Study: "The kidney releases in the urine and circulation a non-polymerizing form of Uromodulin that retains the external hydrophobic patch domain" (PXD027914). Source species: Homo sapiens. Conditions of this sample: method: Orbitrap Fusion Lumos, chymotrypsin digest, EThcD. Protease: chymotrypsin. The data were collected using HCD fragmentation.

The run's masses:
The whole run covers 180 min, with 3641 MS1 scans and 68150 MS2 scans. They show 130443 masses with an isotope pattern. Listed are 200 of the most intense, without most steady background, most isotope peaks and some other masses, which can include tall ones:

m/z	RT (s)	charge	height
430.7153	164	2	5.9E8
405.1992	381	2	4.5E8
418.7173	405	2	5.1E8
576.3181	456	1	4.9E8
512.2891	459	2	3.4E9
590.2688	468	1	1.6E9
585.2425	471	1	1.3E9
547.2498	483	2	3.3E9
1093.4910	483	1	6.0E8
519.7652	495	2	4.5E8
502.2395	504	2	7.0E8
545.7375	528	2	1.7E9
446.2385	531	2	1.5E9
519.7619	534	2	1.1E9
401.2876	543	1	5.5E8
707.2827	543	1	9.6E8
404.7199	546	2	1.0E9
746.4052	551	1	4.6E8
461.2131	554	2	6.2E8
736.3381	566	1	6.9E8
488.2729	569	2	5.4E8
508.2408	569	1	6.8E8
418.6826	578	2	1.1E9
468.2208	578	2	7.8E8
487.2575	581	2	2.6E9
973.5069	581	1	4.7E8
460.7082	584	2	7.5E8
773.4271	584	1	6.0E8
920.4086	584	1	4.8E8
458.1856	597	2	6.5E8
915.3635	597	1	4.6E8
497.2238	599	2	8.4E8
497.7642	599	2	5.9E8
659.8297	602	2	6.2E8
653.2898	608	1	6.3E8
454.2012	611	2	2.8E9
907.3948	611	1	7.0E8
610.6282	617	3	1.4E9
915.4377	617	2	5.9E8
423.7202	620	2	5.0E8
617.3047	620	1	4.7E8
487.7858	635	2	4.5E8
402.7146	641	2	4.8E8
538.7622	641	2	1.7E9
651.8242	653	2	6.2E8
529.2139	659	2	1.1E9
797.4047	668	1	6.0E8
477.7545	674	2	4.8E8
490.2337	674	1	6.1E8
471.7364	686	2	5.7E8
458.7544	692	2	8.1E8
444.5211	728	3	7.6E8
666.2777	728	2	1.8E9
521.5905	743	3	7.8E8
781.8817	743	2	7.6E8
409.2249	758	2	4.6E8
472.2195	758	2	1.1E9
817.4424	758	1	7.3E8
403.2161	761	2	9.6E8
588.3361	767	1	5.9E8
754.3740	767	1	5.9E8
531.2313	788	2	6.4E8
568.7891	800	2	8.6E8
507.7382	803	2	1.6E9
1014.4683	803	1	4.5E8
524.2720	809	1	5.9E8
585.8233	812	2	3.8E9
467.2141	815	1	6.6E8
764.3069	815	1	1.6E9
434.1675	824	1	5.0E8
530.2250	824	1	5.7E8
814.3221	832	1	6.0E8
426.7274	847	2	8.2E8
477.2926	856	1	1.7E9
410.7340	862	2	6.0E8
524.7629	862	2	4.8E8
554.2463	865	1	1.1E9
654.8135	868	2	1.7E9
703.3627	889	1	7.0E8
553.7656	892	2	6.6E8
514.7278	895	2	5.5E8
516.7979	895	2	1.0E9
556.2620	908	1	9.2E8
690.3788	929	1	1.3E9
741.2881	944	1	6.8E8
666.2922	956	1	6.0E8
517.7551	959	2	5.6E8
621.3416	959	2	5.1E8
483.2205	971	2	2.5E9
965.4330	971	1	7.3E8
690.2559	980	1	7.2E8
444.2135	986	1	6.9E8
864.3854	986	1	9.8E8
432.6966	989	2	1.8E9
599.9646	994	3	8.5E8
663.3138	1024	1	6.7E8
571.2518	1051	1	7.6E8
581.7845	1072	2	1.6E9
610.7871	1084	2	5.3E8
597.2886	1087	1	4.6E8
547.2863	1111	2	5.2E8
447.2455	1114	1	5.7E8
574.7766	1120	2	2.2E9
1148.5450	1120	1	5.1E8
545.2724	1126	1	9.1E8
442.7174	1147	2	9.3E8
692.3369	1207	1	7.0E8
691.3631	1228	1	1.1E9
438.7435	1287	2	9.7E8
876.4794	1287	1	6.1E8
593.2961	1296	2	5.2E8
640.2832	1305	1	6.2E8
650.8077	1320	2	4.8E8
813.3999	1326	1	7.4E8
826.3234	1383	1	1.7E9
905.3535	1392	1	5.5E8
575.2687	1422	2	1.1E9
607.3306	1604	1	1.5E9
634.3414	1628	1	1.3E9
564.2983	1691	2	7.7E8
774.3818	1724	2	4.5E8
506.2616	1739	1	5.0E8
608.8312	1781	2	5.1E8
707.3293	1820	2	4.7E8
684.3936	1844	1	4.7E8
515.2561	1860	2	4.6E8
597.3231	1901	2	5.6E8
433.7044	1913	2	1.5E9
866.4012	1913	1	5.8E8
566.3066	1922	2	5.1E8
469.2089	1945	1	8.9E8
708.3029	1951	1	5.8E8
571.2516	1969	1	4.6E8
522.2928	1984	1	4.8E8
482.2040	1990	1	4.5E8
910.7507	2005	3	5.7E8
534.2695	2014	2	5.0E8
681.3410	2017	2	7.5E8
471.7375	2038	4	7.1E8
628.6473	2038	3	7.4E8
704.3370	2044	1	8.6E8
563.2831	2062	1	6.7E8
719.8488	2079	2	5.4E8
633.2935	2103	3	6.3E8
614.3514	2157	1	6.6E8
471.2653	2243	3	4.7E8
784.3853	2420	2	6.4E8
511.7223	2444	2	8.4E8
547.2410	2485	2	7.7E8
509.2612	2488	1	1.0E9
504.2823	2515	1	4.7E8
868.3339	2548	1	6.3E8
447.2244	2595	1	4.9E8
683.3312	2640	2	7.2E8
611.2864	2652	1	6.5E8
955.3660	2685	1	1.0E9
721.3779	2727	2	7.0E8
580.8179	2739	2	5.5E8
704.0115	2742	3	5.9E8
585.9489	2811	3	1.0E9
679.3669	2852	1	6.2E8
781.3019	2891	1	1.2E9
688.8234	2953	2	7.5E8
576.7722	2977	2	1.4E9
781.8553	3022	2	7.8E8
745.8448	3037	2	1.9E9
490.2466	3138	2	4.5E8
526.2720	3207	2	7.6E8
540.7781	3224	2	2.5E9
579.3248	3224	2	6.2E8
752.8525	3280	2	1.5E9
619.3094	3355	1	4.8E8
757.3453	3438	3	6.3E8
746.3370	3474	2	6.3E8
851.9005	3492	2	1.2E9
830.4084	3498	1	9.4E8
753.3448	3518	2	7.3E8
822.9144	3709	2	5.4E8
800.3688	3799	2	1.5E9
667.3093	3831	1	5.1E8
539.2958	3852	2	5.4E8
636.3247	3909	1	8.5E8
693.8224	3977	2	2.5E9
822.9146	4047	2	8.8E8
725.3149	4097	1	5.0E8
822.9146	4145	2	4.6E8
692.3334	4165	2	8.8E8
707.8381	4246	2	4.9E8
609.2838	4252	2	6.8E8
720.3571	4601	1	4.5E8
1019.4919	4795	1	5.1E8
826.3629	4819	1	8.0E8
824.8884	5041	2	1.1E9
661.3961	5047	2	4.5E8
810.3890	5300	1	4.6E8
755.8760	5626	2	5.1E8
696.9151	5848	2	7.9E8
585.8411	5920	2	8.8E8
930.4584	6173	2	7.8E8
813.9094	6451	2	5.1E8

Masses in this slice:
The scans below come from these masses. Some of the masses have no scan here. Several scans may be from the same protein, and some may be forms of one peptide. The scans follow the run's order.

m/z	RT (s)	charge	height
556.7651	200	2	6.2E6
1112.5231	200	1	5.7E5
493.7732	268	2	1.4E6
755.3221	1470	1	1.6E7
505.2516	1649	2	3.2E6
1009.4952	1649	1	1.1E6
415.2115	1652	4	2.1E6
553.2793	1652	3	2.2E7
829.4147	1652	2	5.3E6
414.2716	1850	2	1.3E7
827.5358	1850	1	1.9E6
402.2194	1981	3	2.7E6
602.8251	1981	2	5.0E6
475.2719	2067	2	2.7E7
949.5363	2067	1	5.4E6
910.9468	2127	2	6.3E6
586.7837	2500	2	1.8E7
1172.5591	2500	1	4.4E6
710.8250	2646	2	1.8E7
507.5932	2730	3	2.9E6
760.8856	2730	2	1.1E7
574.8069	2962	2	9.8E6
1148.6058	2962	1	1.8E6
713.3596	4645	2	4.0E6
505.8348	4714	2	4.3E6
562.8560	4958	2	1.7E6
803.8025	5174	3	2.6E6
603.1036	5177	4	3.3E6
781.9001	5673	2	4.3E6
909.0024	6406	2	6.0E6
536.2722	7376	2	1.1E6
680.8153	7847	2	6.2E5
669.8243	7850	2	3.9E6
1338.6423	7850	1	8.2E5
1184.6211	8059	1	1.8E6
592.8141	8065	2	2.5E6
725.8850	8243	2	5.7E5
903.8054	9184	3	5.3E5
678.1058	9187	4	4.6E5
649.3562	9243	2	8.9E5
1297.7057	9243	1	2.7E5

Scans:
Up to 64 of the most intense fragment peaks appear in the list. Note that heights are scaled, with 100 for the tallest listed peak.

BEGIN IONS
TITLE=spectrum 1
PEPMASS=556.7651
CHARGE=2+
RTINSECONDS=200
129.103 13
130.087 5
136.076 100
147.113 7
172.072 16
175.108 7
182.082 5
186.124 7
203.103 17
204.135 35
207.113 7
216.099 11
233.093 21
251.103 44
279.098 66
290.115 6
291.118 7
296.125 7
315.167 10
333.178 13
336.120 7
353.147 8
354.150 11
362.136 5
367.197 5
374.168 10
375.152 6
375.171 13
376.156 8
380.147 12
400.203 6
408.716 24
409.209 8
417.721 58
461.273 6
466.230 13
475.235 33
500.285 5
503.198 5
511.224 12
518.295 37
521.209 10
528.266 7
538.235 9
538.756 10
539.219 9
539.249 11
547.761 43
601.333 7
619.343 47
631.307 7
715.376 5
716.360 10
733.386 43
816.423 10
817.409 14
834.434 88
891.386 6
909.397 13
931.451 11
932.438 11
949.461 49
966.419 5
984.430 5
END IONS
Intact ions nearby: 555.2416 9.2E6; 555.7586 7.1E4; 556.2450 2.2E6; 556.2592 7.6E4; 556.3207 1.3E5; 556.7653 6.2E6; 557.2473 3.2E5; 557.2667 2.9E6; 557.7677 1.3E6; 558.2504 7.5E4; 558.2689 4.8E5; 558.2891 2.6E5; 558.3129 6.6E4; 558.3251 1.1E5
Peptide: YDTNTGKEGK
Match confidence: firm
Labelled peaks:
- 129.103: y1-H2O+
- 130.087: y1-NH3+
- 136.076: imm. Y
- 147.113: y1+
- 186.124: y2-H2O+
- 204.135: y2+
- 216.099: internal-TN
- 251.103: a2+
- 279.098: b2+
- 315.167: y3-H2O+
- 333.178: y3+
- 362.136: b3-H2O+
- 367.197: y7++
- 374.168: internal-TNTG
- 380.147: b3+
- 408.716: y8-H2O++
- 409.209: y8-NH3++
- 417.721: y8++
- 461.273: y4+
- 466.230: y9-H2O++
- 475.235: y9++
- 500.285: y5-H2O+
- 518.295: y5+
- 547.761: precursor-H2O++
- 601.333: y6-H2O+
- 619.343: y6+
- 715.376: y7-H2O+
- 716.360: y7-NH3+
- 733.386: y7+
- 816.423: y8-H2O+
- 817.409: y8-NH3+
- 834.434: y8+
- 891.386: b8-H2O+
- 909.397: b8+
- 931.451: y9-H2O+
- 932.438: y9-NH3+
- 949.461: y9+
- 966.419: b9+

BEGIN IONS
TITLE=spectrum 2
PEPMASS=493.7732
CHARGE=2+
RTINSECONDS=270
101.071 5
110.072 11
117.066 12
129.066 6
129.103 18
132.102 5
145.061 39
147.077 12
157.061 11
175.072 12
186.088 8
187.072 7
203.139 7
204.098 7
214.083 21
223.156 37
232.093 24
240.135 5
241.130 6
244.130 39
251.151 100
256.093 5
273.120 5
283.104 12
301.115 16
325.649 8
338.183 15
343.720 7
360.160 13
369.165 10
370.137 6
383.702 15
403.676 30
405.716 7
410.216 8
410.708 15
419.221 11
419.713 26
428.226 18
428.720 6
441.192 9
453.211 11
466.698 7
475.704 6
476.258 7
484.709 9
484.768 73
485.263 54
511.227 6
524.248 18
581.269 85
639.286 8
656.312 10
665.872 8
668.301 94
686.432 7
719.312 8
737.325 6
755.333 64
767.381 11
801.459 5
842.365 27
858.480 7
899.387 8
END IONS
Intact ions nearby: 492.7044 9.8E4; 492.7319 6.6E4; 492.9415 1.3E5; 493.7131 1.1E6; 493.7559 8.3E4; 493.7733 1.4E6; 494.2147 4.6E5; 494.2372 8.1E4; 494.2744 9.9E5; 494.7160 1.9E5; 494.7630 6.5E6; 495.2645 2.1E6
Peptide: QGDARQKAL
Match confidence: firm
Labelled peaks:
- 101.071: a1+
- 132.102: y1+
- 186.088: b2+
- 203.139: y2+
- 273.120: a3+
- 283.104: b3-H2O+
- 301.115: b3+
- 343.720: y6++
- 383.702: b7-H2O++
- 419.221: b8-H2O++
- 419.713: b8-NH3++
- 428.226: b8++
- 484.768: precursor-H2O++
- 485.263: precursor-NH3++
- 511.227: b5-NH3+
- 639.286: b6-NH3+
- 656.312: b6+
- 686.432: y6+
- 767.381: b7-NH3+
- 801.459: y7+
- 858.480: y8+

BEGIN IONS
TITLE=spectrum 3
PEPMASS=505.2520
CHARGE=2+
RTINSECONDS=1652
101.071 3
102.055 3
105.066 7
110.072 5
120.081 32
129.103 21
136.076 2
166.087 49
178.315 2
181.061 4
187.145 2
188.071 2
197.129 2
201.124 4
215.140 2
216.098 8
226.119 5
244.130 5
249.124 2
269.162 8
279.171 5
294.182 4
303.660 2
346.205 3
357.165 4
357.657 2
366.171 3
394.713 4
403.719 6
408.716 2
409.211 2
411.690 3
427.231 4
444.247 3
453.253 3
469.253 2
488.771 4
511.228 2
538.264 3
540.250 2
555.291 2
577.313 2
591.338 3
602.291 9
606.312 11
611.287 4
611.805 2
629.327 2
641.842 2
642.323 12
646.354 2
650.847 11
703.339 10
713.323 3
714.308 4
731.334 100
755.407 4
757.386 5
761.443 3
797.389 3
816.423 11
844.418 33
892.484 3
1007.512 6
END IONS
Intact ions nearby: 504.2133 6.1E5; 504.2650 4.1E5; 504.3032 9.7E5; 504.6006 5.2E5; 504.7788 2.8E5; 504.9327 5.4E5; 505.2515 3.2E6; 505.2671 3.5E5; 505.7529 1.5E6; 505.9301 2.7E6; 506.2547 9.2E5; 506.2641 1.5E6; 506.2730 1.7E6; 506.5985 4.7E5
Peptide: NTRTEEIF
Match confidence: firm
Labelled peaks:
- 102.055: imm. E
- 120.081: imm. F
- 166.087: y1+
- 216.098: b2+
- 279.171: y2+
- 357.165: b6-H2O++
- 357.657: b6-NH3++
- 366.171: b6++
- 602.291: b5+
- 703.339: a6+
- 713.323: b6-H2O+
- 714.308: b6-NH3+
- 731.334: b6+
- 816.423: a7+
- 844.418: b7+

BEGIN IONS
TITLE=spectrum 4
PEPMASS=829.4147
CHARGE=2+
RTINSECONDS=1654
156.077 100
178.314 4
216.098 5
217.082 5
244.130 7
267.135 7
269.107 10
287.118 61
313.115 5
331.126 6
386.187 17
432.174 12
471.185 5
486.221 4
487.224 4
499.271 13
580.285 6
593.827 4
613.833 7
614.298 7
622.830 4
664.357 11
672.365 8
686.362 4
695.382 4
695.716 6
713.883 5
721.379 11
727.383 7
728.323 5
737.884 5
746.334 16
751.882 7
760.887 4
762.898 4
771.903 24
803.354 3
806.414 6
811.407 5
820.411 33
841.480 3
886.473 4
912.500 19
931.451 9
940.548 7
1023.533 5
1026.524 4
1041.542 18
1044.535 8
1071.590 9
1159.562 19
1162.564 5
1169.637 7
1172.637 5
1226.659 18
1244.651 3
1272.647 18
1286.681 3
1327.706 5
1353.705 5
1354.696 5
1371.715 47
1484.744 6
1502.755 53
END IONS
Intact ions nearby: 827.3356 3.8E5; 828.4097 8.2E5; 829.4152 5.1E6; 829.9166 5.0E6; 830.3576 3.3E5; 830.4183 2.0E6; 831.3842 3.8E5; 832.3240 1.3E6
Peptide: DTNTGKEGKLDIVMH
Match confidence: firm
Labelled peaks:
- 156.077: y1+
- 216.098: internal-TN
- 217.082: b2+
- 269.107: y2-H2O+
- 287.118: y2+
- 313.115: b3-H2O+
- 331.126: b3+
- 386.187: y3+
- 432.174: b4+
- 471.185: b5-H2O+
- 499.271: y4+
- 580.285: b11++
- 613.833: y11++
- 614.298: y5+
- 664.357: y12++
- 686.362: b13++
- 721.379: y13++
- 727.383: y6+
- 728.323: b7-H2O+
- 746.334: b7+
- 751.882: b14++
- 762.898: y14-H2O++
- 771.903: y14++
- 803.354: b8+
- 820.411: precursor-H2O++
- 912.500: y8+
- 931.451: b9+
- 1023.533: y9-H2O+
- 1026.524: b10-H2O+
- 1041.542: y9+
- 1044.535: b10+
- 1159.562: b11+
- 1169.637: y10+
- 1226.659: y11+
- 1244.651: a12+
- 1272.647: b12+
- 1327.706: y12+
- 1353.705: b13-H2O+
- 1354.696: b13-NH3+
- 1371.715: b13+
- 1484.744: b14-H2O+
- 1502.755: b14+

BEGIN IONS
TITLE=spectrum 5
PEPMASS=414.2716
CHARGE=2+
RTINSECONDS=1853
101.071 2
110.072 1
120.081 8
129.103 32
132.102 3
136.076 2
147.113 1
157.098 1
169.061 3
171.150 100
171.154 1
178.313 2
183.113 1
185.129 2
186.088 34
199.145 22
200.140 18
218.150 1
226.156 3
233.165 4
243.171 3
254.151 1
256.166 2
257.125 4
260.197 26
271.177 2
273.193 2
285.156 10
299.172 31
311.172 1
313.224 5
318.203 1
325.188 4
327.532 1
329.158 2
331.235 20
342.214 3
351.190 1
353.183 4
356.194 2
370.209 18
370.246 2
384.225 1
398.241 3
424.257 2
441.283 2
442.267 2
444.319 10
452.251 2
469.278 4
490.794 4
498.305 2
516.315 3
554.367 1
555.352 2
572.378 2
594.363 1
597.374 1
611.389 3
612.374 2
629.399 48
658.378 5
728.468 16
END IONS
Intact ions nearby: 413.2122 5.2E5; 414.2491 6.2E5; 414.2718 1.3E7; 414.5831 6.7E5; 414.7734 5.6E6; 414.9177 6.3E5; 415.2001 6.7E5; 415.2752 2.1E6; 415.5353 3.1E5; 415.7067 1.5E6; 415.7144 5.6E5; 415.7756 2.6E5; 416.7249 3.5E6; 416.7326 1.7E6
Peptide: VVGQIAKL
Match confidence: firm
Labelled peaks:
- 101.071: imm. Q
- 129.103: internal-VG-CO
- 132.102: y1+
- 157.098: internal-VG
- 171.150: a2+
- 185.129: internal-IA
- 186.088: internal-GQ
- 199.145: b2+
- 200.140: internal-AK
- 243.171: y2-NH3+
- 256.166: b3+
- 260.197: y2+
- 285.156: internal-VGQ
- 299.172: internal-GQI
- 313.224: y3-H2O+
- 331.235: y3+
- 370.209: internal-GQIA
- 384.225: b4+
- 398.241: internal-VGQI
- 441.283: internal-QIAK
- 444.319: y4+
- 555.352: y5-NH3+
- 572.378: y5+
- 612.374: y6-NH3+
- 629.399: y6+
- 728.468: y7+

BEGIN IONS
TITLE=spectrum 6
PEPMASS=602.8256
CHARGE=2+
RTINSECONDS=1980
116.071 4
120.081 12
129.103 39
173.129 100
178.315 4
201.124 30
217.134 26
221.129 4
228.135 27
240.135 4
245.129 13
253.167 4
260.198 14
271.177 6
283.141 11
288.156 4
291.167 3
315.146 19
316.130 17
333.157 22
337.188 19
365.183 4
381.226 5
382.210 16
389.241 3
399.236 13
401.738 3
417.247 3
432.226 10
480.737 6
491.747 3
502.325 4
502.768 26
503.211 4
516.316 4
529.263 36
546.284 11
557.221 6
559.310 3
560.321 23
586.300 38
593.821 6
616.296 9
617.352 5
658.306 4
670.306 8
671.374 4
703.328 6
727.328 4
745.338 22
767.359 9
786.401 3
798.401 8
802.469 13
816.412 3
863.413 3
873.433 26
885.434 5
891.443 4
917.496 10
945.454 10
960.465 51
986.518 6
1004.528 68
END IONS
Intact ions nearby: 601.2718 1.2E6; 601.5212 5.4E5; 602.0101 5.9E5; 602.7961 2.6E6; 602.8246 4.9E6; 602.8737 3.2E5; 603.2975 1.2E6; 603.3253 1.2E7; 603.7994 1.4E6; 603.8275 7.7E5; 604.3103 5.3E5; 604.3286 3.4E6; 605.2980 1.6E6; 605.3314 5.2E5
Peptide: SISDGKDLEKL
Match confidence: firm
Labelled peaks:
- 173.129: a2+
- 201.124: b2+
- 260.198: y2+
- 288.156: b3+
- 389.241: y3+
- 401.738: y7++
- 502.325: y4+
- 502.768: y9++
- 559.310: y10++
- 593.821: precursor-H2O++
- 617.352: y5+
- 703.328: b7+
- 798.401: b8-H2O+
- 802.469: y7+
- 816.412: b8+
- 917.496: y8+
- 945.454: b9+
- 986.518: y9-H2O+
- 1004.528: y9+

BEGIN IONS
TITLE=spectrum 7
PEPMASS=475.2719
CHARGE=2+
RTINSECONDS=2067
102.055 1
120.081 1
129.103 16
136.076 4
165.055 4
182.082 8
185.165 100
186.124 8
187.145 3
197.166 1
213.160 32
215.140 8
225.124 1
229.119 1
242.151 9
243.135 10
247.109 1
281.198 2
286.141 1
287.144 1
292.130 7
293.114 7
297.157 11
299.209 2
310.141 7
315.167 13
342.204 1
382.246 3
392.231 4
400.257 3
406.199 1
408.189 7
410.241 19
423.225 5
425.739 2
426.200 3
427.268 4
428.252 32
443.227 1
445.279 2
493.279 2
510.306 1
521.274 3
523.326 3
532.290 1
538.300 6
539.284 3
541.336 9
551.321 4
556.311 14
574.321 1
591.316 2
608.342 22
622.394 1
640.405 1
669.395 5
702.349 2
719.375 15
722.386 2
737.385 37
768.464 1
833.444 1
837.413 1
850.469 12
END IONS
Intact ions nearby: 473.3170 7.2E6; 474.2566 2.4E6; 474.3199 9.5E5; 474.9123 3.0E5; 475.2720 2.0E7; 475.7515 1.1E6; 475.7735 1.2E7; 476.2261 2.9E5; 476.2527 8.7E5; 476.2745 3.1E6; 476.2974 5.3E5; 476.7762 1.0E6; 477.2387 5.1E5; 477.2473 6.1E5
Peptide: VLEGKIQY
Match confidence: firm
Labelled peaks:
- 102.055: imm. E
- 136.076: imm. Y
- 182.082: y1+
- 185.165: a2+
- 186.124: internal-GK
- 213.160: b2+
- 215.140: internal-LE-CO
- 225.124: internal-LE-H2O
- 242.151: internal-IQ
- 243.135: internal-LE
- 292.130: y2-H2O+
- 293.114: y2-NH3+
- 297.157: internal-EGK-H2O
- 299.209: internal-GKI
- 310.141: y2+
- 315.167: internal-EGK
- 342.204: b3+
- 406.199: y3-NH3+
- 423.225: y3+
- 425.739: y7++
- 427.268: internal-GKIQ
- 428.252: internal-LEGK
- 551.321: y4+
- 591.316: y5-NH3+
- 608.342: y5+
- 622.394: b6-H2O+
- 640.405: b6+
- 719.375: y6-H2O+
- 737.385: y6+
- 768.464: b7+
- 833.444: y7-NH3+
- 850.469: y7+

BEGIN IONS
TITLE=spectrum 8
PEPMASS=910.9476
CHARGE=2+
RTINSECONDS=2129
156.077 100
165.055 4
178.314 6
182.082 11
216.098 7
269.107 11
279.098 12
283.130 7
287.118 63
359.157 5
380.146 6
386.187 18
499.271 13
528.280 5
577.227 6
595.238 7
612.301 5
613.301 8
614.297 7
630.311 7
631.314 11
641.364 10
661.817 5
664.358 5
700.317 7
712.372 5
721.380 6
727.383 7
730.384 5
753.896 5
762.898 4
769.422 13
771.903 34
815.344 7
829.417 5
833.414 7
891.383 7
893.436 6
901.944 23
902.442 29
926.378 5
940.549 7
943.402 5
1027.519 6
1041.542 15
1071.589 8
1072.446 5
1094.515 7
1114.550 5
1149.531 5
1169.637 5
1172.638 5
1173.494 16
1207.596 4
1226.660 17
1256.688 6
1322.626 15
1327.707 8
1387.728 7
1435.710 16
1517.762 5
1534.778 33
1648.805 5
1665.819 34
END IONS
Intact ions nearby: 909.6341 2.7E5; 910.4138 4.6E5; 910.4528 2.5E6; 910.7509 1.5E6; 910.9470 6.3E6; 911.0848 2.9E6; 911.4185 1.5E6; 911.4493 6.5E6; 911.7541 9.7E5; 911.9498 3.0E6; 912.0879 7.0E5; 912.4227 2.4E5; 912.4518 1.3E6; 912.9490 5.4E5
Compared with scan 4, the neutral mass is about 163.07 Da heavier. The peaks in common include scan 4's y6+, y9+, y10+, y11+, y12+, y12++, y13++ and y14++. Shifted by that mass: scan 4's b2+ to 380.146 (b3+ here), b4+ to 595.238 (b5+ here), b9+ to 1094.515 (b10+ here), b10+ to 1207.596 (b11+ here), b11+ to 1322.626 (b12+ here).
Peptide: YDTNTGKEGKLDIVMH
Match confidence: firm
Labelled peaks:
- 156.077: y1+
- 216.098: internal-TN
- 269.107: y2-H2O+
- 279.098: b2+
- 287.118: y2+
- 380.146: b3+
- 386.187: y3+
- 499.271: y4+
- 577.227: b5-H2O+
- 595.238: b5+
- 614.297: y5+
- 661.817: b12++
- 664.358: y12++
- 712.372: y13-H2O++
- 721.380: y13++
- 727.383: y6+
- 762.898: y14-H2O++
- 771.903: y14++
- 829.417: y15++
- 833.414: b15++
- 891.383: b8-H2O+
- 901.944: precursor-H2O++
- 902.442: precursor-NH3++
- 1041.542: y9+
- 1094.515: b10+
- 1169.637: y10+
- 1207.596: b11+
- 1226.660: y11+
- 1322.626: b12+
- 1327.707: y12+
- 1435.710: b13+
- 1517.762: b14-NH3+
- 1534.778: b14+
- 1648.805: b15-NH3+
- 1665.819: b15+

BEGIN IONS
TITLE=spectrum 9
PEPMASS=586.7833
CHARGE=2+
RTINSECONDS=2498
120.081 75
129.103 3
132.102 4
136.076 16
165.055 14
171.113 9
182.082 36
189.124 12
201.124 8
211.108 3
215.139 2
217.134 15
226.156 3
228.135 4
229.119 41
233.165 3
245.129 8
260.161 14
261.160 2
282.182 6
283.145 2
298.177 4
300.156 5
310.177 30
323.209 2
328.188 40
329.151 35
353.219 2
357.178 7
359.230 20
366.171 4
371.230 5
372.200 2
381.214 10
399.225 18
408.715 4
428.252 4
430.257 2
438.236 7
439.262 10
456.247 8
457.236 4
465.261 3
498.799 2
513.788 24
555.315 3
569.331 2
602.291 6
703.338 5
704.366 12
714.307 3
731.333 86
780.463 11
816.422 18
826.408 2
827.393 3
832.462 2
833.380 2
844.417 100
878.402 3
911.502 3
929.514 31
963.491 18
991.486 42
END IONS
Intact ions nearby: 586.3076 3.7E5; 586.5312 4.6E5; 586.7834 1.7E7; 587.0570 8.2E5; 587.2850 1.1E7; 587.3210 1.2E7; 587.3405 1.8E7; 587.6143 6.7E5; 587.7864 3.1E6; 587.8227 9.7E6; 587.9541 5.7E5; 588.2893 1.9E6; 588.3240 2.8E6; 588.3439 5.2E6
Relative to scan 3, this peptide measures about 163.06 Da heavier. Shared peaks include scan 3's b5+, b6+, b6++ and b7+. Shifted by that mass: that scan's y1+ to 329.151 (y2+ here).
Peptide: NTRTEEIFY
Match confidence: firm
Labelled peaks:
- 120.081: imm. F
- 136.076: imm. Y
- 182.082: y1+
- 233.165: internal-IF-CO
- 261.160: internal-IF
- 329.151: y2+
- 366.171: b6++
- 372.200: b3+
- 602.291: b5+
- 703.338: a6+
- 714.307: b6-NH3+
- 731.333: b6+
- 816.422: a7+
- 826.408: b7-H2O+
- 827.393: b7-NH3+
- 844.417: b7+
- 963.491: a8+
- 991.486: b8+

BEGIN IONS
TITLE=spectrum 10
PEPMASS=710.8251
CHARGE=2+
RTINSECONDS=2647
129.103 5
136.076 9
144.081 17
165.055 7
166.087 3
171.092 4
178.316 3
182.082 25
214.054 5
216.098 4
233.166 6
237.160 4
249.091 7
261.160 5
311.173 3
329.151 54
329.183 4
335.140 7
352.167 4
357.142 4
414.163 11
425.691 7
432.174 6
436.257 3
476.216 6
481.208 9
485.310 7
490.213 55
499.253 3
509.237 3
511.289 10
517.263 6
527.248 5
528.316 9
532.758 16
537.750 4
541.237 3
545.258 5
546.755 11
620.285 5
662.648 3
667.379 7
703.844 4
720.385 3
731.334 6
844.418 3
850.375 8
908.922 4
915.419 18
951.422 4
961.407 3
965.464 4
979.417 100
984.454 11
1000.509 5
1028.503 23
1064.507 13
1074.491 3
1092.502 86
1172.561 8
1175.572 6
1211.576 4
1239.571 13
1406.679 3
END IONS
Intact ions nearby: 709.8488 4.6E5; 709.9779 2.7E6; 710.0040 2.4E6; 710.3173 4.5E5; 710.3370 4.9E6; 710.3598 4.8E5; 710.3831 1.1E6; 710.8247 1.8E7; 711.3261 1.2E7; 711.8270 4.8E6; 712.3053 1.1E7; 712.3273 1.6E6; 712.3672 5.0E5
Relative to scan 9, the neutral mass is about 248.08 Da heavier. Shared peaks include that scan's y1+ and y2+. Shifted by that mass, divided by the ion's charge: scan 9's b3+ to 620.285 (b5+ here), b5+ to 850.375 (b7+ here), b6+ to 979.417 (b8+ here), b6++ to 490.213 (b8++ here), b7+ to 1092.502 (b9+ here).
Peptide: TM[+15.9949]NTRTEEIFY
Match confidence: firm
Labelled peaks:
- 136.076: imm. Y
- 182.082: y1+
- 216.098: internal-NT
- 233.166: internal-IF-CO
- 249.091: b2+
- 261.160: internal-IF
- 329.151: y2+
- 335.140: a3+
- 352.167: b6-H2O++
- 425.691: b7++
- 481.208: b8-H2O++
- 490.213: b8++
- 537.750: b9-H2O++
- 546.755: b9++
- 620.285: b5+
- 850.375: b7+
- 915.419: b8-CH4SO+
- 951.422: a8+
- 961.407: b8-H2O+
- 979.417: b8+
- 1028.503: b9-CH4SO+
- 1064.507: a9+
- 1074.491: b9-H2O+
- 1092.502: b9+
- 1172.561: y9+
- 1175.572: b10-CH4SO+
- 1211.576: a10+
- 1239.571: b10+

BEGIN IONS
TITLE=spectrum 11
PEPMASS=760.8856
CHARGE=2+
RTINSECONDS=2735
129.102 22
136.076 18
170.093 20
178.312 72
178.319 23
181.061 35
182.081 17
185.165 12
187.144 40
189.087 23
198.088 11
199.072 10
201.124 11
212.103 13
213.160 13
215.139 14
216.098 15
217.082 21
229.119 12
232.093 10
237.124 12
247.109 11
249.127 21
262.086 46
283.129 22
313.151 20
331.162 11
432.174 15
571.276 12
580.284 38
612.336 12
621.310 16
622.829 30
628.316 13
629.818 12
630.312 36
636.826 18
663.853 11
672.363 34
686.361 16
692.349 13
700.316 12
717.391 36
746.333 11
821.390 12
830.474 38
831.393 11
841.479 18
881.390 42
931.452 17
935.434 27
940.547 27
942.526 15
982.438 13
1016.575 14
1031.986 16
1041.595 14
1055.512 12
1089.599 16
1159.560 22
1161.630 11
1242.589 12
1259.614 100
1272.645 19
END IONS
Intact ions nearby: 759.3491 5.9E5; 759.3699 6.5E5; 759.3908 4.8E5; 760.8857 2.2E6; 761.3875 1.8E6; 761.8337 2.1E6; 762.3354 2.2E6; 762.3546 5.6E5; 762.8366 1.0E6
Relative to scan 4, this peptide measures about 137.06 Da lighter. Recurring here: scan 4's b2+, b4+, b7+, b9+, b11+, b11++, b12+ and b13++. Moved by the same mass: scan 4's y3+ to 249.127 (y2+ here), y11+ to 1089.599 (y10+ here).
Peptide: DTNTGKEGKLDIVM
Match confidence: firm
Labelled peaks:
- 189.087: a2+
- 199.072: b2-H2O+
- 217.082: b2+
- 249.127: y2+
- 432.174: b4+
- 571.276: b11-H2O++
- 580.284: b11++
- 628.316: b12-NH3++
- 636.826: b12++
- 686.361: b13++
- 746.333: b7+
- 931.452: b9+
- 1089.599: y10+
- 1159.560: b11+
- 1272.645: b12+

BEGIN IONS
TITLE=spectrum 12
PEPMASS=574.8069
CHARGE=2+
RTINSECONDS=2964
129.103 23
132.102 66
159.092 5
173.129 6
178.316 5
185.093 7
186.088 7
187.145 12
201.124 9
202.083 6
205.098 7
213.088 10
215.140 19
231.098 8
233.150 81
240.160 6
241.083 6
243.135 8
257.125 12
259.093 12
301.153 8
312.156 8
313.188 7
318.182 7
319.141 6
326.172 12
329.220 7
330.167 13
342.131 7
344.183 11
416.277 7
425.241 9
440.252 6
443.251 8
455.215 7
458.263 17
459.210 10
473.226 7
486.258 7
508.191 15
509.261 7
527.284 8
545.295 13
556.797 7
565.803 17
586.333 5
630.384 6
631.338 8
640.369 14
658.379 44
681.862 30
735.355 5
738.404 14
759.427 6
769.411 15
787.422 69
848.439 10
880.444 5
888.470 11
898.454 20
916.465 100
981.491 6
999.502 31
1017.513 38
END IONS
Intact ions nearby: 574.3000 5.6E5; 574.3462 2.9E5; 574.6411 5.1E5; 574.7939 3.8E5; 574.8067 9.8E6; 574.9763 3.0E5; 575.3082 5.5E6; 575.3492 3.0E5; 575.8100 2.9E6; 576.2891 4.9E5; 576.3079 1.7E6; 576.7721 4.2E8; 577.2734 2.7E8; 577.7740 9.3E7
Peptide: KTVESLEETL
Match confidence: firm
Labelled peaks:
- 132.102: y1+
- 173.129: internal-TV-CO
- 201.124: internal-TV
- 213.088: internal-ET-H2O
- 215.140: y2-H2O+
- 231.098: internal-ET
- 233.150: y2+
- 241.083: internal-EE-H2O
- 243.135: internal-LE
- 259.093: internal-EE
- 312.156: internal-TVE-H2O
- 329.220: b3+
- 330.167: internal-TVE
- 344.183: y3-H2O+
- 440.252: b4-H2O+
- 458.263: b4+
- 459.210: internal-ESLE
- 473.226: y4-H2O+
- 509.261: b9++
- 527.284: b5-H2O+
- 545.295: b5+
- 565.803: precursor-H2O++
- 630.384: a6+
- 640.369: b6-H2O+
- 658.379: b6+
- 759.427: a7+
- 769.411: b7-H2O+
- 787.422: b7+
- 888.470: a8+
- 898.454: b8-H2O+
- 916.465: b8+
- 999.502: b9-H2O+
- 1017.513: b9+

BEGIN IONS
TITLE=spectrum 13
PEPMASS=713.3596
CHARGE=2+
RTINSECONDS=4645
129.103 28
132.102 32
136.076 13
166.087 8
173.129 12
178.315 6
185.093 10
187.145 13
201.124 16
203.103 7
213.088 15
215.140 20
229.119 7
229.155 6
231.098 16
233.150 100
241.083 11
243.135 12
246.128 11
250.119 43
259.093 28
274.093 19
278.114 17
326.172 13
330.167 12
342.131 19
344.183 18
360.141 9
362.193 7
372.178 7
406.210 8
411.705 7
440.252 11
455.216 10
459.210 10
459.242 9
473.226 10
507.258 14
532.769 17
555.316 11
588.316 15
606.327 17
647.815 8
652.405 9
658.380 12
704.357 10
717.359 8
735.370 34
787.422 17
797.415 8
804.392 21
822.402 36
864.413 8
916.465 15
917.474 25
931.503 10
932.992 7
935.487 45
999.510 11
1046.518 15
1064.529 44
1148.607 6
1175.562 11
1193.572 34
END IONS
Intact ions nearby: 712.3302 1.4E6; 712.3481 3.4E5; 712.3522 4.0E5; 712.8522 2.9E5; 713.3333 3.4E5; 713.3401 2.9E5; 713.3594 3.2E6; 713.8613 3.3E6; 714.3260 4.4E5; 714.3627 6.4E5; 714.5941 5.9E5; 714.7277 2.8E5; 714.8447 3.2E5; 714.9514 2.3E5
Against scan 12, this peptide measures about 277.11 Da heavier. Recurring here: scan 12's y1+ and y2+. Moved by the same mass: scan 12's b3+ to 606.327 (b5+ here), b4+ to 735.370 (b6+ here), b5+ to 822.402 (b7+ here), b6+ to 935.487 (b8+ here), b7+ to 1064.529 (b9+ here).
Peptide: NYKTVESLEETL
Match confidence: firm
Labelled peaks:
- 132.102: y1+
- 136.076: imm. Y
- 173.129: internal-TV-CO
- 201.124: internal-TV
- 203.103: internal-ET-CO
- 213.088: internal-ET-H2O
- 215.140: y2-H2O+
- 229.119: internal-VE
- 231.098: internal-ET
- 233.150: y2+
- 241.083: internal-EE-H2O
- 243.135: internal-LE
- 250.119: a2+
- 259.093: internal-EE
- 278.114: b2+
- 330.167: internal-TVE
- 342.131: internal-EET-H2O
- 344.183: y3-H2O+
- 360.141: internal-EET
- 362.193: y3+
- 372.178: internal-LEE
- 406.210: b3+
- 411.705: b7++
- 459.210: internal-ESLE
- 459.242: b8-H2O++
- 473.226: y4-H2O+
- 507.258: b4+
- 532.769: b9++
- 588.316: b5-H2O+
- 606.327: b5+
- 647.815: b11++
- 704.357: precursor-H2O++
- 717.359: b6-H2O+
- 735.370: b6+
- 804.392: b7-H2O+
- 822.402: b7+
- 917.474: b8-H2O+
- 935.487: b8+
- 1046.518: b9-H2O+
- 1064.529: b9+
- 1148.607: y10+
- 1175.562: b10-H2O+
- 1193.572: b10+

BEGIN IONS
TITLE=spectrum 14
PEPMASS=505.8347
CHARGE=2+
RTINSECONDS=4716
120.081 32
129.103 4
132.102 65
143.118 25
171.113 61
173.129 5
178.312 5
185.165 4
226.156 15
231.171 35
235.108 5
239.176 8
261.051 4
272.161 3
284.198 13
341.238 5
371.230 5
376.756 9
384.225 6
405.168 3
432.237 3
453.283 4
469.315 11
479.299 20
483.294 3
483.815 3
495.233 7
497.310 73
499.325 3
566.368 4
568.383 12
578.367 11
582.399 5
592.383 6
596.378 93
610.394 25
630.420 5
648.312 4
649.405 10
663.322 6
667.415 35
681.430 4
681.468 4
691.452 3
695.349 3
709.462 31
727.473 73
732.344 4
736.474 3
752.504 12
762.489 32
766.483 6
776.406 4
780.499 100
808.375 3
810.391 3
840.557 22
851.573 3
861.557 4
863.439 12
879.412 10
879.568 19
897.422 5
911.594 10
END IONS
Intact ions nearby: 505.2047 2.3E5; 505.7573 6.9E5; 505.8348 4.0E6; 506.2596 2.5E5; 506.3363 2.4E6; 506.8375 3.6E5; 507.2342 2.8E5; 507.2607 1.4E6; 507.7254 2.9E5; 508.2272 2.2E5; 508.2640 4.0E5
Peptide: VALPKGTIVL
Match confidence: firm
Labelled peaks:
- 132.102: y1+
- 143.118: a2+
- 171.113: b2+
- 226.156: internal-PK
- 231.171: y2+
- 272.161: internal-GTI
- 284.198: b3+
- 371.230: internal-GTIV
- 384.225: internal-PKGT
- 497.310: internal-PKGTI
- 566.368: b6+
- 596.378: internal-PKGTIV
- 630.420: y6+
- 649.405: b7-H2O+
- 667.415: b7+
- 709.462: y7-H2O+
- 727.473: y7+
- 752.504: a8+
- 762.489: b8-H2O+
- 780.499: b8+
- 840.557: y8+
- 851.573: a9+
- 861.557: b9-H2O+
- 879.568: b9+
- 911.594: y9+

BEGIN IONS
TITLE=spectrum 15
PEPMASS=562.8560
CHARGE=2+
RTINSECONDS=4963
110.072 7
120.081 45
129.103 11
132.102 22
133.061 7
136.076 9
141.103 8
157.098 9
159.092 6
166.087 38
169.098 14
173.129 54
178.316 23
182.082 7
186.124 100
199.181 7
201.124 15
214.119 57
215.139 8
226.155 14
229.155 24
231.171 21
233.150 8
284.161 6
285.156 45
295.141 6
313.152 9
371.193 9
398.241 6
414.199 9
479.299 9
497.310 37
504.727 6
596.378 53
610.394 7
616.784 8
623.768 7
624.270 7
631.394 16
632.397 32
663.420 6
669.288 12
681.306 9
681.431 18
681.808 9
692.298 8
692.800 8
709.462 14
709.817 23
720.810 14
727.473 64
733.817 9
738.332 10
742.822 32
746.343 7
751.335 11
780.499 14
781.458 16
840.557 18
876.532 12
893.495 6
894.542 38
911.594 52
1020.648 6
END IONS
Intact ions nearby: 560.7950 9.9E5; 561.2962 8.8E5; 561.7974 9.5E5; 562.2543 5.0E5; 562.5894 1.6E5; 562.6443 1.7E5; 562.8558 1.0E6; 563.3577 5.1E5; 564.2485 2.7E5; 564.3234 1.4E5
Against scan 14, this peptide measures about 114.04 Da heavier. Shared peaks include that scan's y1+, y2+, y7+, y8+ and y9+. Shifted by that mass: scan 14's b2+ to 285.156 (b3+ here), b3+ to 398.241 (b4+ here), b7+ to 781.458 (b8+ here), b8+ to 894.542 (b9+ here).
Peptide: NVALPKGTIVL
Match confidence: firm
Labelled peaks:
- 132.102: y1+
- 186.124: a2+
- 214.119: b2+
- 215.139: internal-TI
- 226.155: internal-PK
- 231.171: y2+
- 285.156: b3+
- 398.241: b4+
- 497.310: b10++
- 596.378: internal-PKGTIV
- 709.462: y7-H2O+
- 727.473: y7+
- 781.458: b8+
- 840.557: y8+
- 876.532: b9-H2O+
- 894.542: b9+
- 911.594: y9+

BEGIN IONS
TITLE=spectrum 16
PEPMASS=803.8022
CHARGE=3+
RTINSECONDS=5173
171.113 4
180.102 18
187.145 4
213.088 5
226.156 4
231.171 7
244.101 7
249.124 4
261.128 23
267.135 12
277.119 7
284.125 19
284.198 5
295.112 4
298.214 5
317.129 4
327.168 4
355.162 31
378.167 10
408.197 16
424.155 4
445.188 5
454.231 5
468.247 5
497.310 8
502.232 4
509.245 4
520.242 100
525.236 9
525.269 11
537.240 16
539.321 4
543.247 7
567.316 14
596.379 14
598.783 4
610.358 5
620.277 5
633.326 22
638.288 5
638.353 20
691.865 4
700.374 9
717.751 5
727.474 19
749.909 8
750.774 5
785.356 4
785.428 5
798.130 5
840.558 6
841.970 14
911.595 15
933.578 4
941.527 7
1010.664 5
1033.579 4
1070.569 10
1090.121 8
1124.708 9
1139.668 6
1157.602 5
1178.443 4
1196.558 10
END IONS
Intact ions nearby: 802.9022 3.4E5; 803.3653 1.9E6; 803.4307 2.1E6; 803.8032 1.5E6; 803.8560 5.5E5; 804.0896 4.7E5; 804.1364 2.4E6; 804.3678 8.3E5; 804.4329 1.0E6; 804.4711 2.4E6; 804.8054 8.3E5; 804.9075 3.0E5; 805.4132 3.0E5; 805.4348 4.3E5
Relative to scan 15, this peptide measures about 1284.69 Da heavier. Recurring here: scan 15's y2+, y7+, y8+ and y9+.
Peptide: MGQQVAKVVESKNVALPKGTIVL
Match confidence: firm
Labelled peaks:
- 231.171: y2+
- 284.198: internal-VAL
- 317.129: b3+
- 445.188: b4+
- 497.310: internal-PKGTI
- 596.379: internal-PKGTIV
- 691.865: b13-NH3++
- 700.374: b13++
- 727.474: y7+
- 749.909: b14++
- 785.428: b15++
- 798.130: precursor-NH3+++
- 840.558: y8+
- 841.970: b16++
- 911.595: y9+
- 933.578: y18++
- 941.527: b9+
- 1010.664: y10+
- 1033.579: b20++
- 1070.569: b10+
- 1090.121: b21++
- 1124.708: y11+
- 1157.602: b11+

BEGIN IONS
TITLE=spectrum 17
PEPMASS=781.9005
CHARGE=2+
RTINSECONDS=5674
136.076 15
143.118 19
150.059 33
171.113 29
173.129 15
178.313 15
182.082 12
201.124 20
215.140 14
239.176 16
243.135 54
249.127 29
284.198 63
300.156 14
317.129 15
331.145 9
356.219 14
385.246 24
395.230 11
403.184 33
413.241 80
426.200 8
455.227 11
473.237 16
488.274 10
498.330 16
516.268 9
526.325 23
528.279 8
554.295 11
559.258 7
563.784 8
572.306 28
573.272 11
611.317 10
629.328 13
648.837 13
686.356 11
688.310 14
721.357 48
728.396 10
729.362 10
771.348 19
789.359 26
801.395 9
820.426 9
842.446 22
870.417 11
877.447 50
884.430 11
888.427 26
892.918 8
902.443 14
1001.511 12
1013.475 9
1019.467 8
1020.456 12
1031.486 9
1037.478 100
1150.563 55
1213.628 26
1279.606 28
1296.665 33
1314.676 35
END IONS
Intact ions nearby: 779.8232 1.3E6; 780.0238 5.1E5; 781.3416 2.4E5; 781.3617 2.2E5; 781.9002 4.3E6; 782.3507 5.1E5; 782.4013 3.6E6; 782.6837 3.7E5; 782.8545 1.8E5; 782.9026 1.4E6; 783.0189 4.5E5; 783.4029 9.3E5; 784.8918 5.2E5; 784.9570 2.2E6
Peptide: GLLEIC[+57.0215]GVKGGETVM
Match confidence: firm
Labelled peaks:
- 143.118: a2+
- 150.059: y1+
- 171.113: b2+
- 173.129: internal-TV-CO
- 201.124: internal-TV
- 215.140: internal-LE-CO
- 243.135: internal-LE
- 249.127: y2+
- 284.198: b3+
- 317.129: internal-C[+57.0215]GV
- 331.145: internal-IC[+57.0215]G
- 356.219: internal-LLE
- 385.246: a4+
- 395.230: b4-H2O+
- 413.241: b4+
- 498.330: a5+
- 526.325: b5+
- 648.837: b13-H2O++
- 686.356: b6+
- 721.357: y7+
- 820.426: y8+
- 842.446: b8+
- 877.447: y9+
- 1019.467: y10-H2O+
- 1020.456: y10-NH3+
- 1037.478: y10+
- 1150.563: y11+
- 1213.628: b12+
- 1279.606: y12+
- 1296.665: b13-H2O+
- 1314.676: b13+

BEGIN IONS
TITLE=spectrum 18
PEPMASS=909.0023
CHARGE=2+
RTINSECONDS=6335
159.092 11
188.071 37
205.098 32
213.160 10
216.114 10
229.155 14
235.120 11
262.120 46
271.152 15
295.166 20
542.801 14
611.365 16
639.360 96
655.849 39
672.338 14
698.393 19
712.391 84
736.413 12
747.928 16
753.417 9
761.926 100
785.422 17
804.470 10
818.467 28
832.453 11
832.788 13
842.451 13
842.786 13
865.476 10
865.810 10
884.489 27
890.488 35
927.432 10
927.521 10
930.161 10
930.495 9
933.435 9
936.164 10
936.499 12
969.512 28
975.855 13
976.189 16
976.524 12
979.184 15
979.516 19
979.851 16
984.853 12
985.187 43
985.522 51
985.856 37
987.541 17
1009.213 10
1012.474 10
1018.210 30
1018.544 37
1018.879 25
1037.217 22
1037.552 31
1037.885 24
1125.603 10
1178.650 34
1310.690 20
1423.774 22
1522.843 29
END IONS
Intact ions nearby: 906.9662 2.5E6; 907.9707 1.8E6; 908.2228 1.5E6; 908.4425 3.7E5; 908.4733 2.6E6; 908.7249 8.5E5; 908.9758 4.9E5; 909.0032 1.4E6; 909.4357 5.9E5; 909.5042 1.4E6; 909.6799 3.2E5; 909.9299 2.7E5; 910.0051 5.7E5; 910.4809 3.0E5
Peptide: NRTGPLPPGPPPEIVIY
Match confidence: firm
Labelled peaks:
- 213.160: internal-IV
- 271.152: b2+
- 295.166: y2+
- 542.801: b11++
- 611.365: a6+
- 639.360: b6+
- 655.849: b13++
- 712.391: b14++
- 736.413: b7+
- 753.417: b15-NH3++
- 761.926: b15++
- 818.467: b16++
- 890.488: b9+
- 927.521: y8+
- 987.541: b10+
- 1178.650: y11+
- 1310.690: b13+
- 1423.774: b14+
- 1522.843: b15+

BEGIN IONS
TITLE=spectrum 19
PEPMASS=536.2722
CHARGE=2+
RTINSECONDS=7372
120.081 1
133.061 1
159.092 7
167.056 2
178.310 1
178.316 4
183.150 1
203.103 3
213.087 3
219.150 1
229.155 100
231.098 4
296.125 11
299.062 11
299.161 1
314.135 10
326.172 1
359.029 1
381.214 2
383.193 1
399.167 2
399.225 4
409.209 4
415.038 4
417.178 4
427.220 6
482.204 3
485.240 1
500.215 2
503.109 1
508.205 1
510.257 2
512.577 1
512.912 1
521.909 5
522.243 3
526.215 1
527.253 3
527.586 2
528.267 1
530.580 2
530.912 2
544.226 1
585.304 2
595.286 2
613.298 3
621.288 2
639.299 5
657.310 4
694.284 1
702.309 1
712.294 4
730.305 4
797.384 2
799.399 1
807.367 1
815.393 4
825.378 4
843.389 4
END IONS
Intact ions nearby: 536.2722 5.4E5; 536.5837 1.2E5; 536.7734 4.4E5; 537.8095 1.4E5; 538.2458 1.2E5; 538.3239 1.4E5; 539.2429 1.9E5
Peptide: TEWPDTIPL
Match confidence: fair
Labelled peaks:
- 159.092: imm. W
- 203.103: a2+
- 213.087: b2-H2O+
- 229.155: y2+
- 231.098: b2+
- 296.125: internal-PDT-H2O
- 314.135: internal-PDT
- 399.167: b3-H2O+
- 417.178: b3+
- 427.220: internal-PDTI
- 500.215: internal-WPDT
- 702.309: a6+
- 712.294: b6-H2O+
- 730.305: b6+
- 815.393: a7+
- 825.378: b7-H2O+
- 843.389: b7+

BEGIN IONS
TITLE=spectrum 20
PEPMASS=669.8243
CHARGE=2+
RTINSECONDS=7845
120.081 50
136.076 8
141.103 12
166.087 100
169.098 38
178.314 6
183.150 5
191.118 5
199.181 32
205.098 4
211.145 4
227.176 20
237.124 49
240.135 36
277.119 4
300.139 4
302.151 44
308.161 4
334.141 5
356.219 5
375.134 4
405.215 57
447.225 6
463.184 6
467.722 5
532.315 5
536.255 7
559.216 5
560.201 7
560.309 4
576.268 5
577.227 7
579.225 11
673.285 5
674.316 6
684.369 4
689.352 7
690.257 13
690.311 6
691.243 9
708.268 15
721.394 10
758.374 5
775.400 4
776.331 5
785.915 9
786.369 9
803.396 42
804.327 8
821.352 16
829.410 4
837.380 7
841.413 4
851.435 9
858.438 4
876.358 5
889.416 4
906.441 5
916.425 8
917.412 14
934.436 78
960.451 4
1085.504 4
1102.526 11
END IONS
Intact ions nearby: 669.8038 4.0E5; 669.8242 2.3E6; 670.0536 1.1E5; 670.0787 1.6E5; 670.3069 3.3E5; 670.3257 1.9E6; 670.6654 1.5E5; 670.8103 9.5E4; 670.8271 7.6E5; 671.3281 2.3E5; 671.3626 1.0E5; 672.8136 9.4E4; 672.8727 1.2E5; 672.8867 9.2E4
Peptide: IIEGFENMPAAF
Match confidence: firm
Labelled peaks:
- 120.081: imm. F
- 141.103: internal-PA-CO
- 166.087: y1+
- 169.098: internal-PA
- 199.181: a2+
- 205.098: internal-GF
- 227.176: b2+
- 237.124: y2+
- 240.135: internal-PAA
- 277.119: internal-FE
- 300.139: internal-MPA
- 308.161: y3+
- 334.141: internal-EGF
- 356.219: b3+
- 375.134: internal-ENM
- 405.215: y4+
- 447.225: internal-IEGF
- 463.184: internal-EGFE
- 532.315: a5+
- 536.255: y5+
- 560.309: b5+
- 689.352: b6+
- 775.400: a7+
- 786.369: b7-NH3+
- 803.396: b7+
- 906.441: a8+
- 916.425: b8-H2O+
- 917.412: b8-NH3+
- 934.436: b8+
- 1085.504: b10-NH3+
- 1102.526: b10+

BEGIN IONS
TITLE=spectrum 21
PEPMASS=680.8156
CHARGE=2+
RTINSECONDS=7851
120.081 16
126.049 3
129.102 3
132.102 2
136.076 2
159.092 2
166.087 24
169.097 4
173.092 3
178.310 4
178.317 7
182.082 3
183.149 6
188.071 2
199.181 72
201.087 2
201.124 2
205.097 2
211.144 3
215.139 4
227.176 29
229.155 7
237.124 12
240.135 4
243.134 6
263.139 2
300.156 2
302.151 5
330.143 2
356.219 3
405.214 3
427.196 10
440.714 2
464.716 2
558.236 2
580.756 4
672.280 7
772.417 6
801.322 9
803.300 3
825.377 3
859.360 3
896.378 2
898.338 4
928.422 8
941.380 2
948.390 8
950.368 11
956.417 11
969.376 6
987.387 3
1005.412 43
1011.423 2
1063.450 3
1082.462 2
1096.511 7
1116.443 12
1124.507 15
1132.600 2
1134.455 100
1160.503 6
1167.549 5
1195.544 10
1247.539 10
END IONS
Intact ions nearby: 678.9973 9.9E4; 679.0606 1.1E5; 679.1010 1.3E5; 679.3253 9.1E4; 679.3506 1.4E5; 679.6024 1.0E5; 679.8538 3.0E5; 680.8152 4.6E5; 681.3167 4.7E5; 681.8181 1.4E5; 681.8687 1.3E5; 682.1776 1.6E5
Relative to scan 20, the neutral mass is about 21.98 Da heavier. Recurring here: that scan's b2+, b3+, y1+, y2+ and y4+. Moved by the same mass: scan 20's b7+ to 825.377, b8+ to 956.417, b10+ to 1124.507.
Peptide: IIEGFENMPAAF plus a sodium ion in place of a proton (+21.982 Da), site not determined
Match confidence: good
Labelled peaks:
- 120.081: imm. F
- 166.087: y1+
- 169.097: internal-PA
- 199.181: a2+
- 205.097: internal-GF
- 215.139: internal-IE-CO
- 227.176: b2+
- 237.124: y2+
- 240.135: internal-PAA
- 243.134: internal-IE
- 300.156: internal-IEG
- 356.219: b3+
- 405.214: y4+
- 801.322: y7+
- 825.377: b7+
- 928.422: a8+
- 948.390: y8+
- 956.417: b8+
- 1005.412: y9+
- 1096.511: a10+
- 1116.443: y10-H2O+
- 1124.507: b10+
- 1134.455: y10+
- 1167.549: a11+
- 1195.544: b11+
- 1247.539: y11+

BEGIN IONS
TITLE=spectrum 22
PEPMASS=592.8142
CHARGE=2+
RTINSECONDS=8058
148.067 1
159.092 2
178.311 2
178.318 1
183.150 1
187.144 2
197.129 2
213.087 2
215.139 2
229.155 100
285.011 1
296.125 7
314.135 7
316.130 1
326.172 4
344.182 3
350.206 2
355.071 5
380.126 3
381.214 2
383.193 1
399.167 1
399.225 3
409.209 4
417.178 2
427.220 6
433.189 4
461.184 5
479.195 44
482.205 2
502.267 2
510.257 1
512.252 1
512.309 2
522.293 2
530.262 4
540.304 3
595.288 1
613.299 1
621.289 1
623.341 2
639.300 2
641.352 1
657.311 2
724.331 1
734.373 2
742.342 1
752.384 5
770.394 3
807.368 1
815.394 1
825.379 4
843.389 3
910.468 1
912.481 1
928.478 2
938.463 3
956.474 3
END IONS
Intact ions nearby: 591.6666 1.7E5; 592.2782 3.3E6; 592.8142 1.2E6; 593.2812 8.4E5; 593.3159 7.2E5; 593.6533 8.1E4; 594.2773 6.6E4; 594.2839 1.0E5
Peptide: LTEWPDTIPL
Match confidence: firm
Labelled peaks:
- 159.092: imm. W
- 187.144: a2+
- 197.129: b2-H2O+
- 213.087: internal-PD
- 215.139: b2+
- 229.155: y2+
- 296.125: internal-PDT-H2O
- 314.135: internal-PDT
- 316.130: internal-EW
- 326.172: b3-H2O+
- 344.182: b3+
- 399.167: internal-WPD
- 417.178: internal-TEW
- 427.220: internal-PDTI
- 502.267: a4+
- 512.252: b4-H2O+
- 530.262: b4+
- 540.304: y5-H2O+
- 724.331: b6-H2O+
- 742.342: b6+
- 815.394: a7+
- 825.379: b7-H2O+
- 843.389: b7+
- 928.478: a8+
- 938.463: b8-H2O+
- 956.474: b8+

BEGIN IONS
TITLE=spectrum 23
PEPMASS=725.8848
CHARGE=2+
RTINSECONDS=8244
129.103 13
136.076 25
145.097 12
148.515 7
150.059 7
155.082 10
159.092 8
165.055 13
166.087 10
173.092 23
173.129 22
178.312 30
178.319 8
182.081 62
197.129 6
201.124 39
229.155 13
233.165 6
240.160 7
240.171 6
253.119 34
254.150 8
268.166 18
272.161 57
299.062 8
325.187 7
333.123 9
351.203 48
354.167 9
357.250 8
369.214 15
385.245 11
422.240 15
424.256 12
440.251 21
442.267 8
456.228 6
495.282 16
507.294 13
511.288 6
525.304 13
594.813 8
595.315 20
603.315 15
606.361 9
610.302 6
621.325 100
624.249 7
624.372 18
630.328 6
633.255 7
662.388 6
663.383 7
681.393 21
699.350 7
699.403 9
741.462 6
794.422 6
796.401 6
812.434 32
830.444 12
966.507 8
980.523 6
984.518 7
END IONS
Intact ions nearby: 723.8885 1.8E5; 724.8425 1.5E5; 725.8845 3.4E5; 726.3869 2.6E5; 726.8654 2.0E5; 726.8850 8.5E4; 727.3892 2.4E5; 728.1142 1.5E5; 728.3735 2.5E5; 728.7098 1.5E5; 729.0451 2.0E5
Peptide: SLALGTVGMPGLTAY
Match confidence: firm
Labelled peaks:
- 136.076: imm. Y
- 145.097: internal-TA-CO
- 155.082: internal-PG
- 173.092: internal-TA
- 173.129: a2+
- 182.081: y1+
- 201.124: b2+
- 253.119: y2+
- 254.150: b3-H2O+
- 268.166: internal-PGL
- 272.161: b3+
- 354.167: y3+
- 357.250: a4+
- 369.214: internal-PGLT
- 385.245: b4+
- 424.256: b5-H2O+
- 440.251: internal-PGLTA
- 442.267: b5+
- 525.304: b6-H2O+
- 603.315: y6-H2O+
- 621.325: y6+
- 624.372: b7-H2O+
- 681.393: b8-H2O+
- 699.403: b8+
- 812.434: b9-H2O+
- 830.444: b9+
- 966.507: b11-H2O+
- 984.518: b11+

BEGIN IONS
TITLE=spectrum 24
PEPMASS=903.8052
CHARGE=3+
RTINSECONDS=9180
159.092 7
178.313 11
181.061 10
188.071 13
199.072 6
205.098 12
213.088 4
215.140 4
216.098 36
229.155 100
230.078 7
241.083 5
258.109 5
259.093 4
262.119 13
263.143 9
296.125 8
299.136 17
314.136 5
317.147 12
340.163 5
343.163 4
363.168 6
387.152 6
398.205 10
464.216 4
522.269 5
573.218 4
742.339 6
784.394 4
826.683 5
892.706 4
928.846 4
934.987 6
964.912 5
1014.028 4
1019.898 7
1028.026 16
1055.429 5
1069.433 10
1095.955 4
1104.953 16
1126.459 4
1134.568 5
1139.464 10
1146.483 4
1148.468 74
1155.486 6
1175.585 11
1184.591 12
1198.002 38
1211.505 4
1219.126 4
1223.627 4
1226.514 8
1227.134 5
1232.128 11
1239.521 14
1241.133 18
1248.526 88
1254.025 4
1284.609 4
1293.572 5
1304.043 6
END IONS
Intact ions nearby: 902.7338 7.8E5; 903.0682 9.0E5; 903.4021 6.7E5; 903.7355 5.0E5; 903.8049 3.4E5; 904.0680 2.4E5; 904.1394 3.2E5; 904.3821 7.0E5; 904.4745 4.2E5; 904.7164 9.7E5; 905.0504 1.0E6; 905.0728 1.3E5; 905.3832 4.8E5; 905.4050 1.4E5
Peptide: TTHSISDGKDLEKLLTEWPDTIPL
Match confidence: good
Labelled peaks:
- 159.092: imm. W
- 205.098: b4-H2O++
- 229.155: y2+
- 296.125: internal-PDT-H2O
- 314.136: internal-PDT
- 340.163: b3+
- 522.269: b5-H2O+
- 742.339: b7+
- 934.987: b17++
- 1028.026: b18++
- 1175.585: b21-H2O++
- 1184.591: b21++
- 1232.128: b22-H2O++
- 1241.133: b22++
- 1284.609: b12+

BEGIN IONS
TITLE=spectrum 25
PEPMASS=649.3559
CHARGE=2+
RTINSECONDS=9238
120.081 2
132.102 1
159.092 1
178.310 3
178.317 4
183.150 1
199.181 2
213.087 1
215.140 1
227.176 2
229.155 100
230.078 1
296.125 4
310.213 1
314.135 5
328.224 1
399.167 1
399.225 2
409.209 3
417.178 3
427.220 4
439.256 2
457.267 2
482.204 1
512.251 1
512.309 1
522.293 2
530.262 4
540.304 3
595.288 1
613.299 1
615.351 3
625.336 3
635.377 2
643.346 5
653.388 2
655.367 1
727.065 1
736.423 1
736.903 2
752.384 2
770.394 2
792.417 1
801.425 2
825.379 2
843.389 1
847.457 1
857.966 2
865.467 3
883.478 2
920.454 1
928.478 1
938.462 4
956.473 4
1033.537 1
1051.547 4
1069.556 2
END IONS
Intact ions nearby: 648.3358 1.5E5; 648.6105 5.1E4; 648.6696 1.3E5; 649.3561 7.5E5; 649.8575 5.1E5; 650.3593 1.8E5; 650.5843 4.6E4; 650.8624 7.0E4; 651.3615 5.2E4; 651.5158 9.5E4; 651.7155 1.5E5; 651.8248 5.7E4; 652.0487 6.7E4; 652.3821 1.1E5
Relative to scan 22, the neutral mass is about 113.08 Da heavier. Recurring here: scan 22's y2+. Shifted by that mass: that scan's b2+ to 328.224 (b3+ here), b3+ to 457.267 (b4+ here), b4+ to 643.346 (b5+ here), b7+ to 956.473 (b8+ here), b8+ to 1069.556 (b9+ here).
Peptide: LLTEWPDTIPL
Match confidence: firm
Labelled peaks:
- 132.102: y1+
- 159.092: imm. W
- 199.181: a2+
- 213.087: internal-PD
- 215.140: internal-LT
- 227.176: b2+
- 229.155: y2+
- 296.125: internal-PDT-H2O
- 310.213: b3-H2O+
- 314.135: internal-PDT
- 328.224: b3+
- 399.167: internal-WPD
- 417.178: internal-TEW
- 427.220: internal-PDTI
- 439.256: b4-H2O+
- 457.267: b4+
- 530.262: internal-LTEW
- 540.304: y5-H2O+
- 615.351: a5+
- 625.336: b5-H2O+
- 643.346: b5+
- 655.367: y6+
- 928.478: a8+
- 938.462: b8-H2O+
- 956.473: b8+
- 1051.547: b9-H2O+
- 1069.556: b9+

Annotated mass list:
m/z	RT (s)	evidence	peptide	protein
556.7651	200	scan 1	YDTNTGKEGK	OLFM4
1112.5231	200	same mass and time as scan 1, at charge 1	YDTNTGKEGK	OLFM4
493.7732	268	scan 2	QGDARQKAL	PTGR1
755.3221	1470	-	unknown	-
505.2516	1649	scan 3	NTRTEEIF	OLFM4
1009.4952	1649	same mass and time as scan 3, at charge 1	NTRTEEIF	OLFM4
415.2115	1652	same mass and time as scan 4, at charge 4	DTNTGKEGKLDIVMH	OLFM4
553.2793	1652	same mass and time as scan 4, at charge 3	DTNTGKEGKLDIVMH	OLFM4
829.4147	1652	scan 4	DTNTGKEGKLDIVMH	OLFM4
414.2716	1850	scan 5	VVGQIAKL	PTGR1
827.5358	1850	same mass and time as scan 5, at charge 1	VVGQIAKL	PTGR1
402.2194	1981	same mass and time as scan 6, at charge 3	SISDGKDLEKL	PTGR1
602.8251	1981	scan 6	SISDGKDLEKL	PTGR1
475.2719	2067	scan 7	VLEGKIQY	PTGR1
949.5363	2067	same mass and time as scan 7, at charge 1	VLEGKIQY	PTGR1
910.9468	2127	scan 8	YDTNTGKEGKLDIVMH	OLFM4
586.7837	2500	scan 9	NTRTEEIFY	OLFM4
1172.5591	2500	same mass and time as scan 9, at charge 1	NTRTEEIFY	OLFM4
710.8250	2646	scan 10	TM[+15.9949]NTRTEEIFY	OLFM4
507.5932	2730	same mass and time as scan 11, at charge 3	DTNTGKEGKLDIVM	OLFM4
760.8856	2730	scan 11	DTNTGKEGKLDIVM	OLFM4
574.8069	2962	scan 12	KTVESLEETL	PTGR1
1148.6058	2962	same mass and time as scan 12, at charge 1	KTVESLEETL	PTGR1
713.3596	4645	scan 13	NYKTVESLEETL	PTGR1
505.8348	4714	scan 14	VALPKGTIVL	PTGR1
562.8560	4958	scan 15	NVALPKGTIVL	PTGR1
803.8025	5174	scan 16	MGQQVAKVVESKNVALPKGTIVL	PTGR1
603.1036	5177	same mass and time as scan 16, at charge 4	MGQQVAKVVESKNVALPKGTIVL	PTGR1
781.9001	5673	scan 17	GLLEIC[+57.0215]GVKGGETVM	PTGR1
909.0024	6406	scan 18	NRTGPLPPGPPPEIVIY	PTGR1
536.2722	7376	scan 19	TEWPDTIPL (uncertain)	PTGR1, if the peptide is right
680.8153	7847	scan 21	IIEGFENMPAAF + a sodium ion in place of a proton (+21.982 Da) (site open)	PTGR1
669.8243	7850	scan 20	IIEGFENMPAAF	PTGR1
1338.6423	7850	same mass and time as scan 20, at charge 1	IIEGFENMPAAF	PTGR1
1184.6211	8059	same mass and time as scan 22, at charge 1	LTEWPDTIPL	PTGR1
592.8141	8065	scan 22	LTEWPDTIPL	PTGR1
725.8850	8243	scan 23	SLALGTVGMPGLTAY	PTGR1
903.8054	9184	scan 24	TTHSISDGKDLEKLLTEWPDTIPL	PTGR1
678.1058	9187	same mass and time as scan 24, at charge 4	TTHSISDGKDLEKLLTEWPDTIPL	PTGR1
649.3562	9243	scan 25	LLTEWPDTIPL	PTGR1
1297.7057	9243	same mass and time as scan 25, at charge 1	LLTEWPDTIPL	PTGR1

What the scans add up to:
- Scans 1, 3, 4, 8, 9, 10 and 11: 7 peptides of Olfactomedin-4 (OLFM4, Q6UX06). These scans cover residues 445-455 and 457-472 of its 510 residues.
- Scans 2, 5, 6, 7, 12, 13, 14, 15, 16, 17, 18, 20, 21, 22, 23, 24 and 25: 16 peptides of Prostaglandin reductase 1 (PTGR1, Q14914). These scans cover residues 64-86, 92-130, 132-146, 157-164, 192-203, 246-262, 276-284, 291-298 and 302-313 of its 329 residues. Scan 19 may belong here too.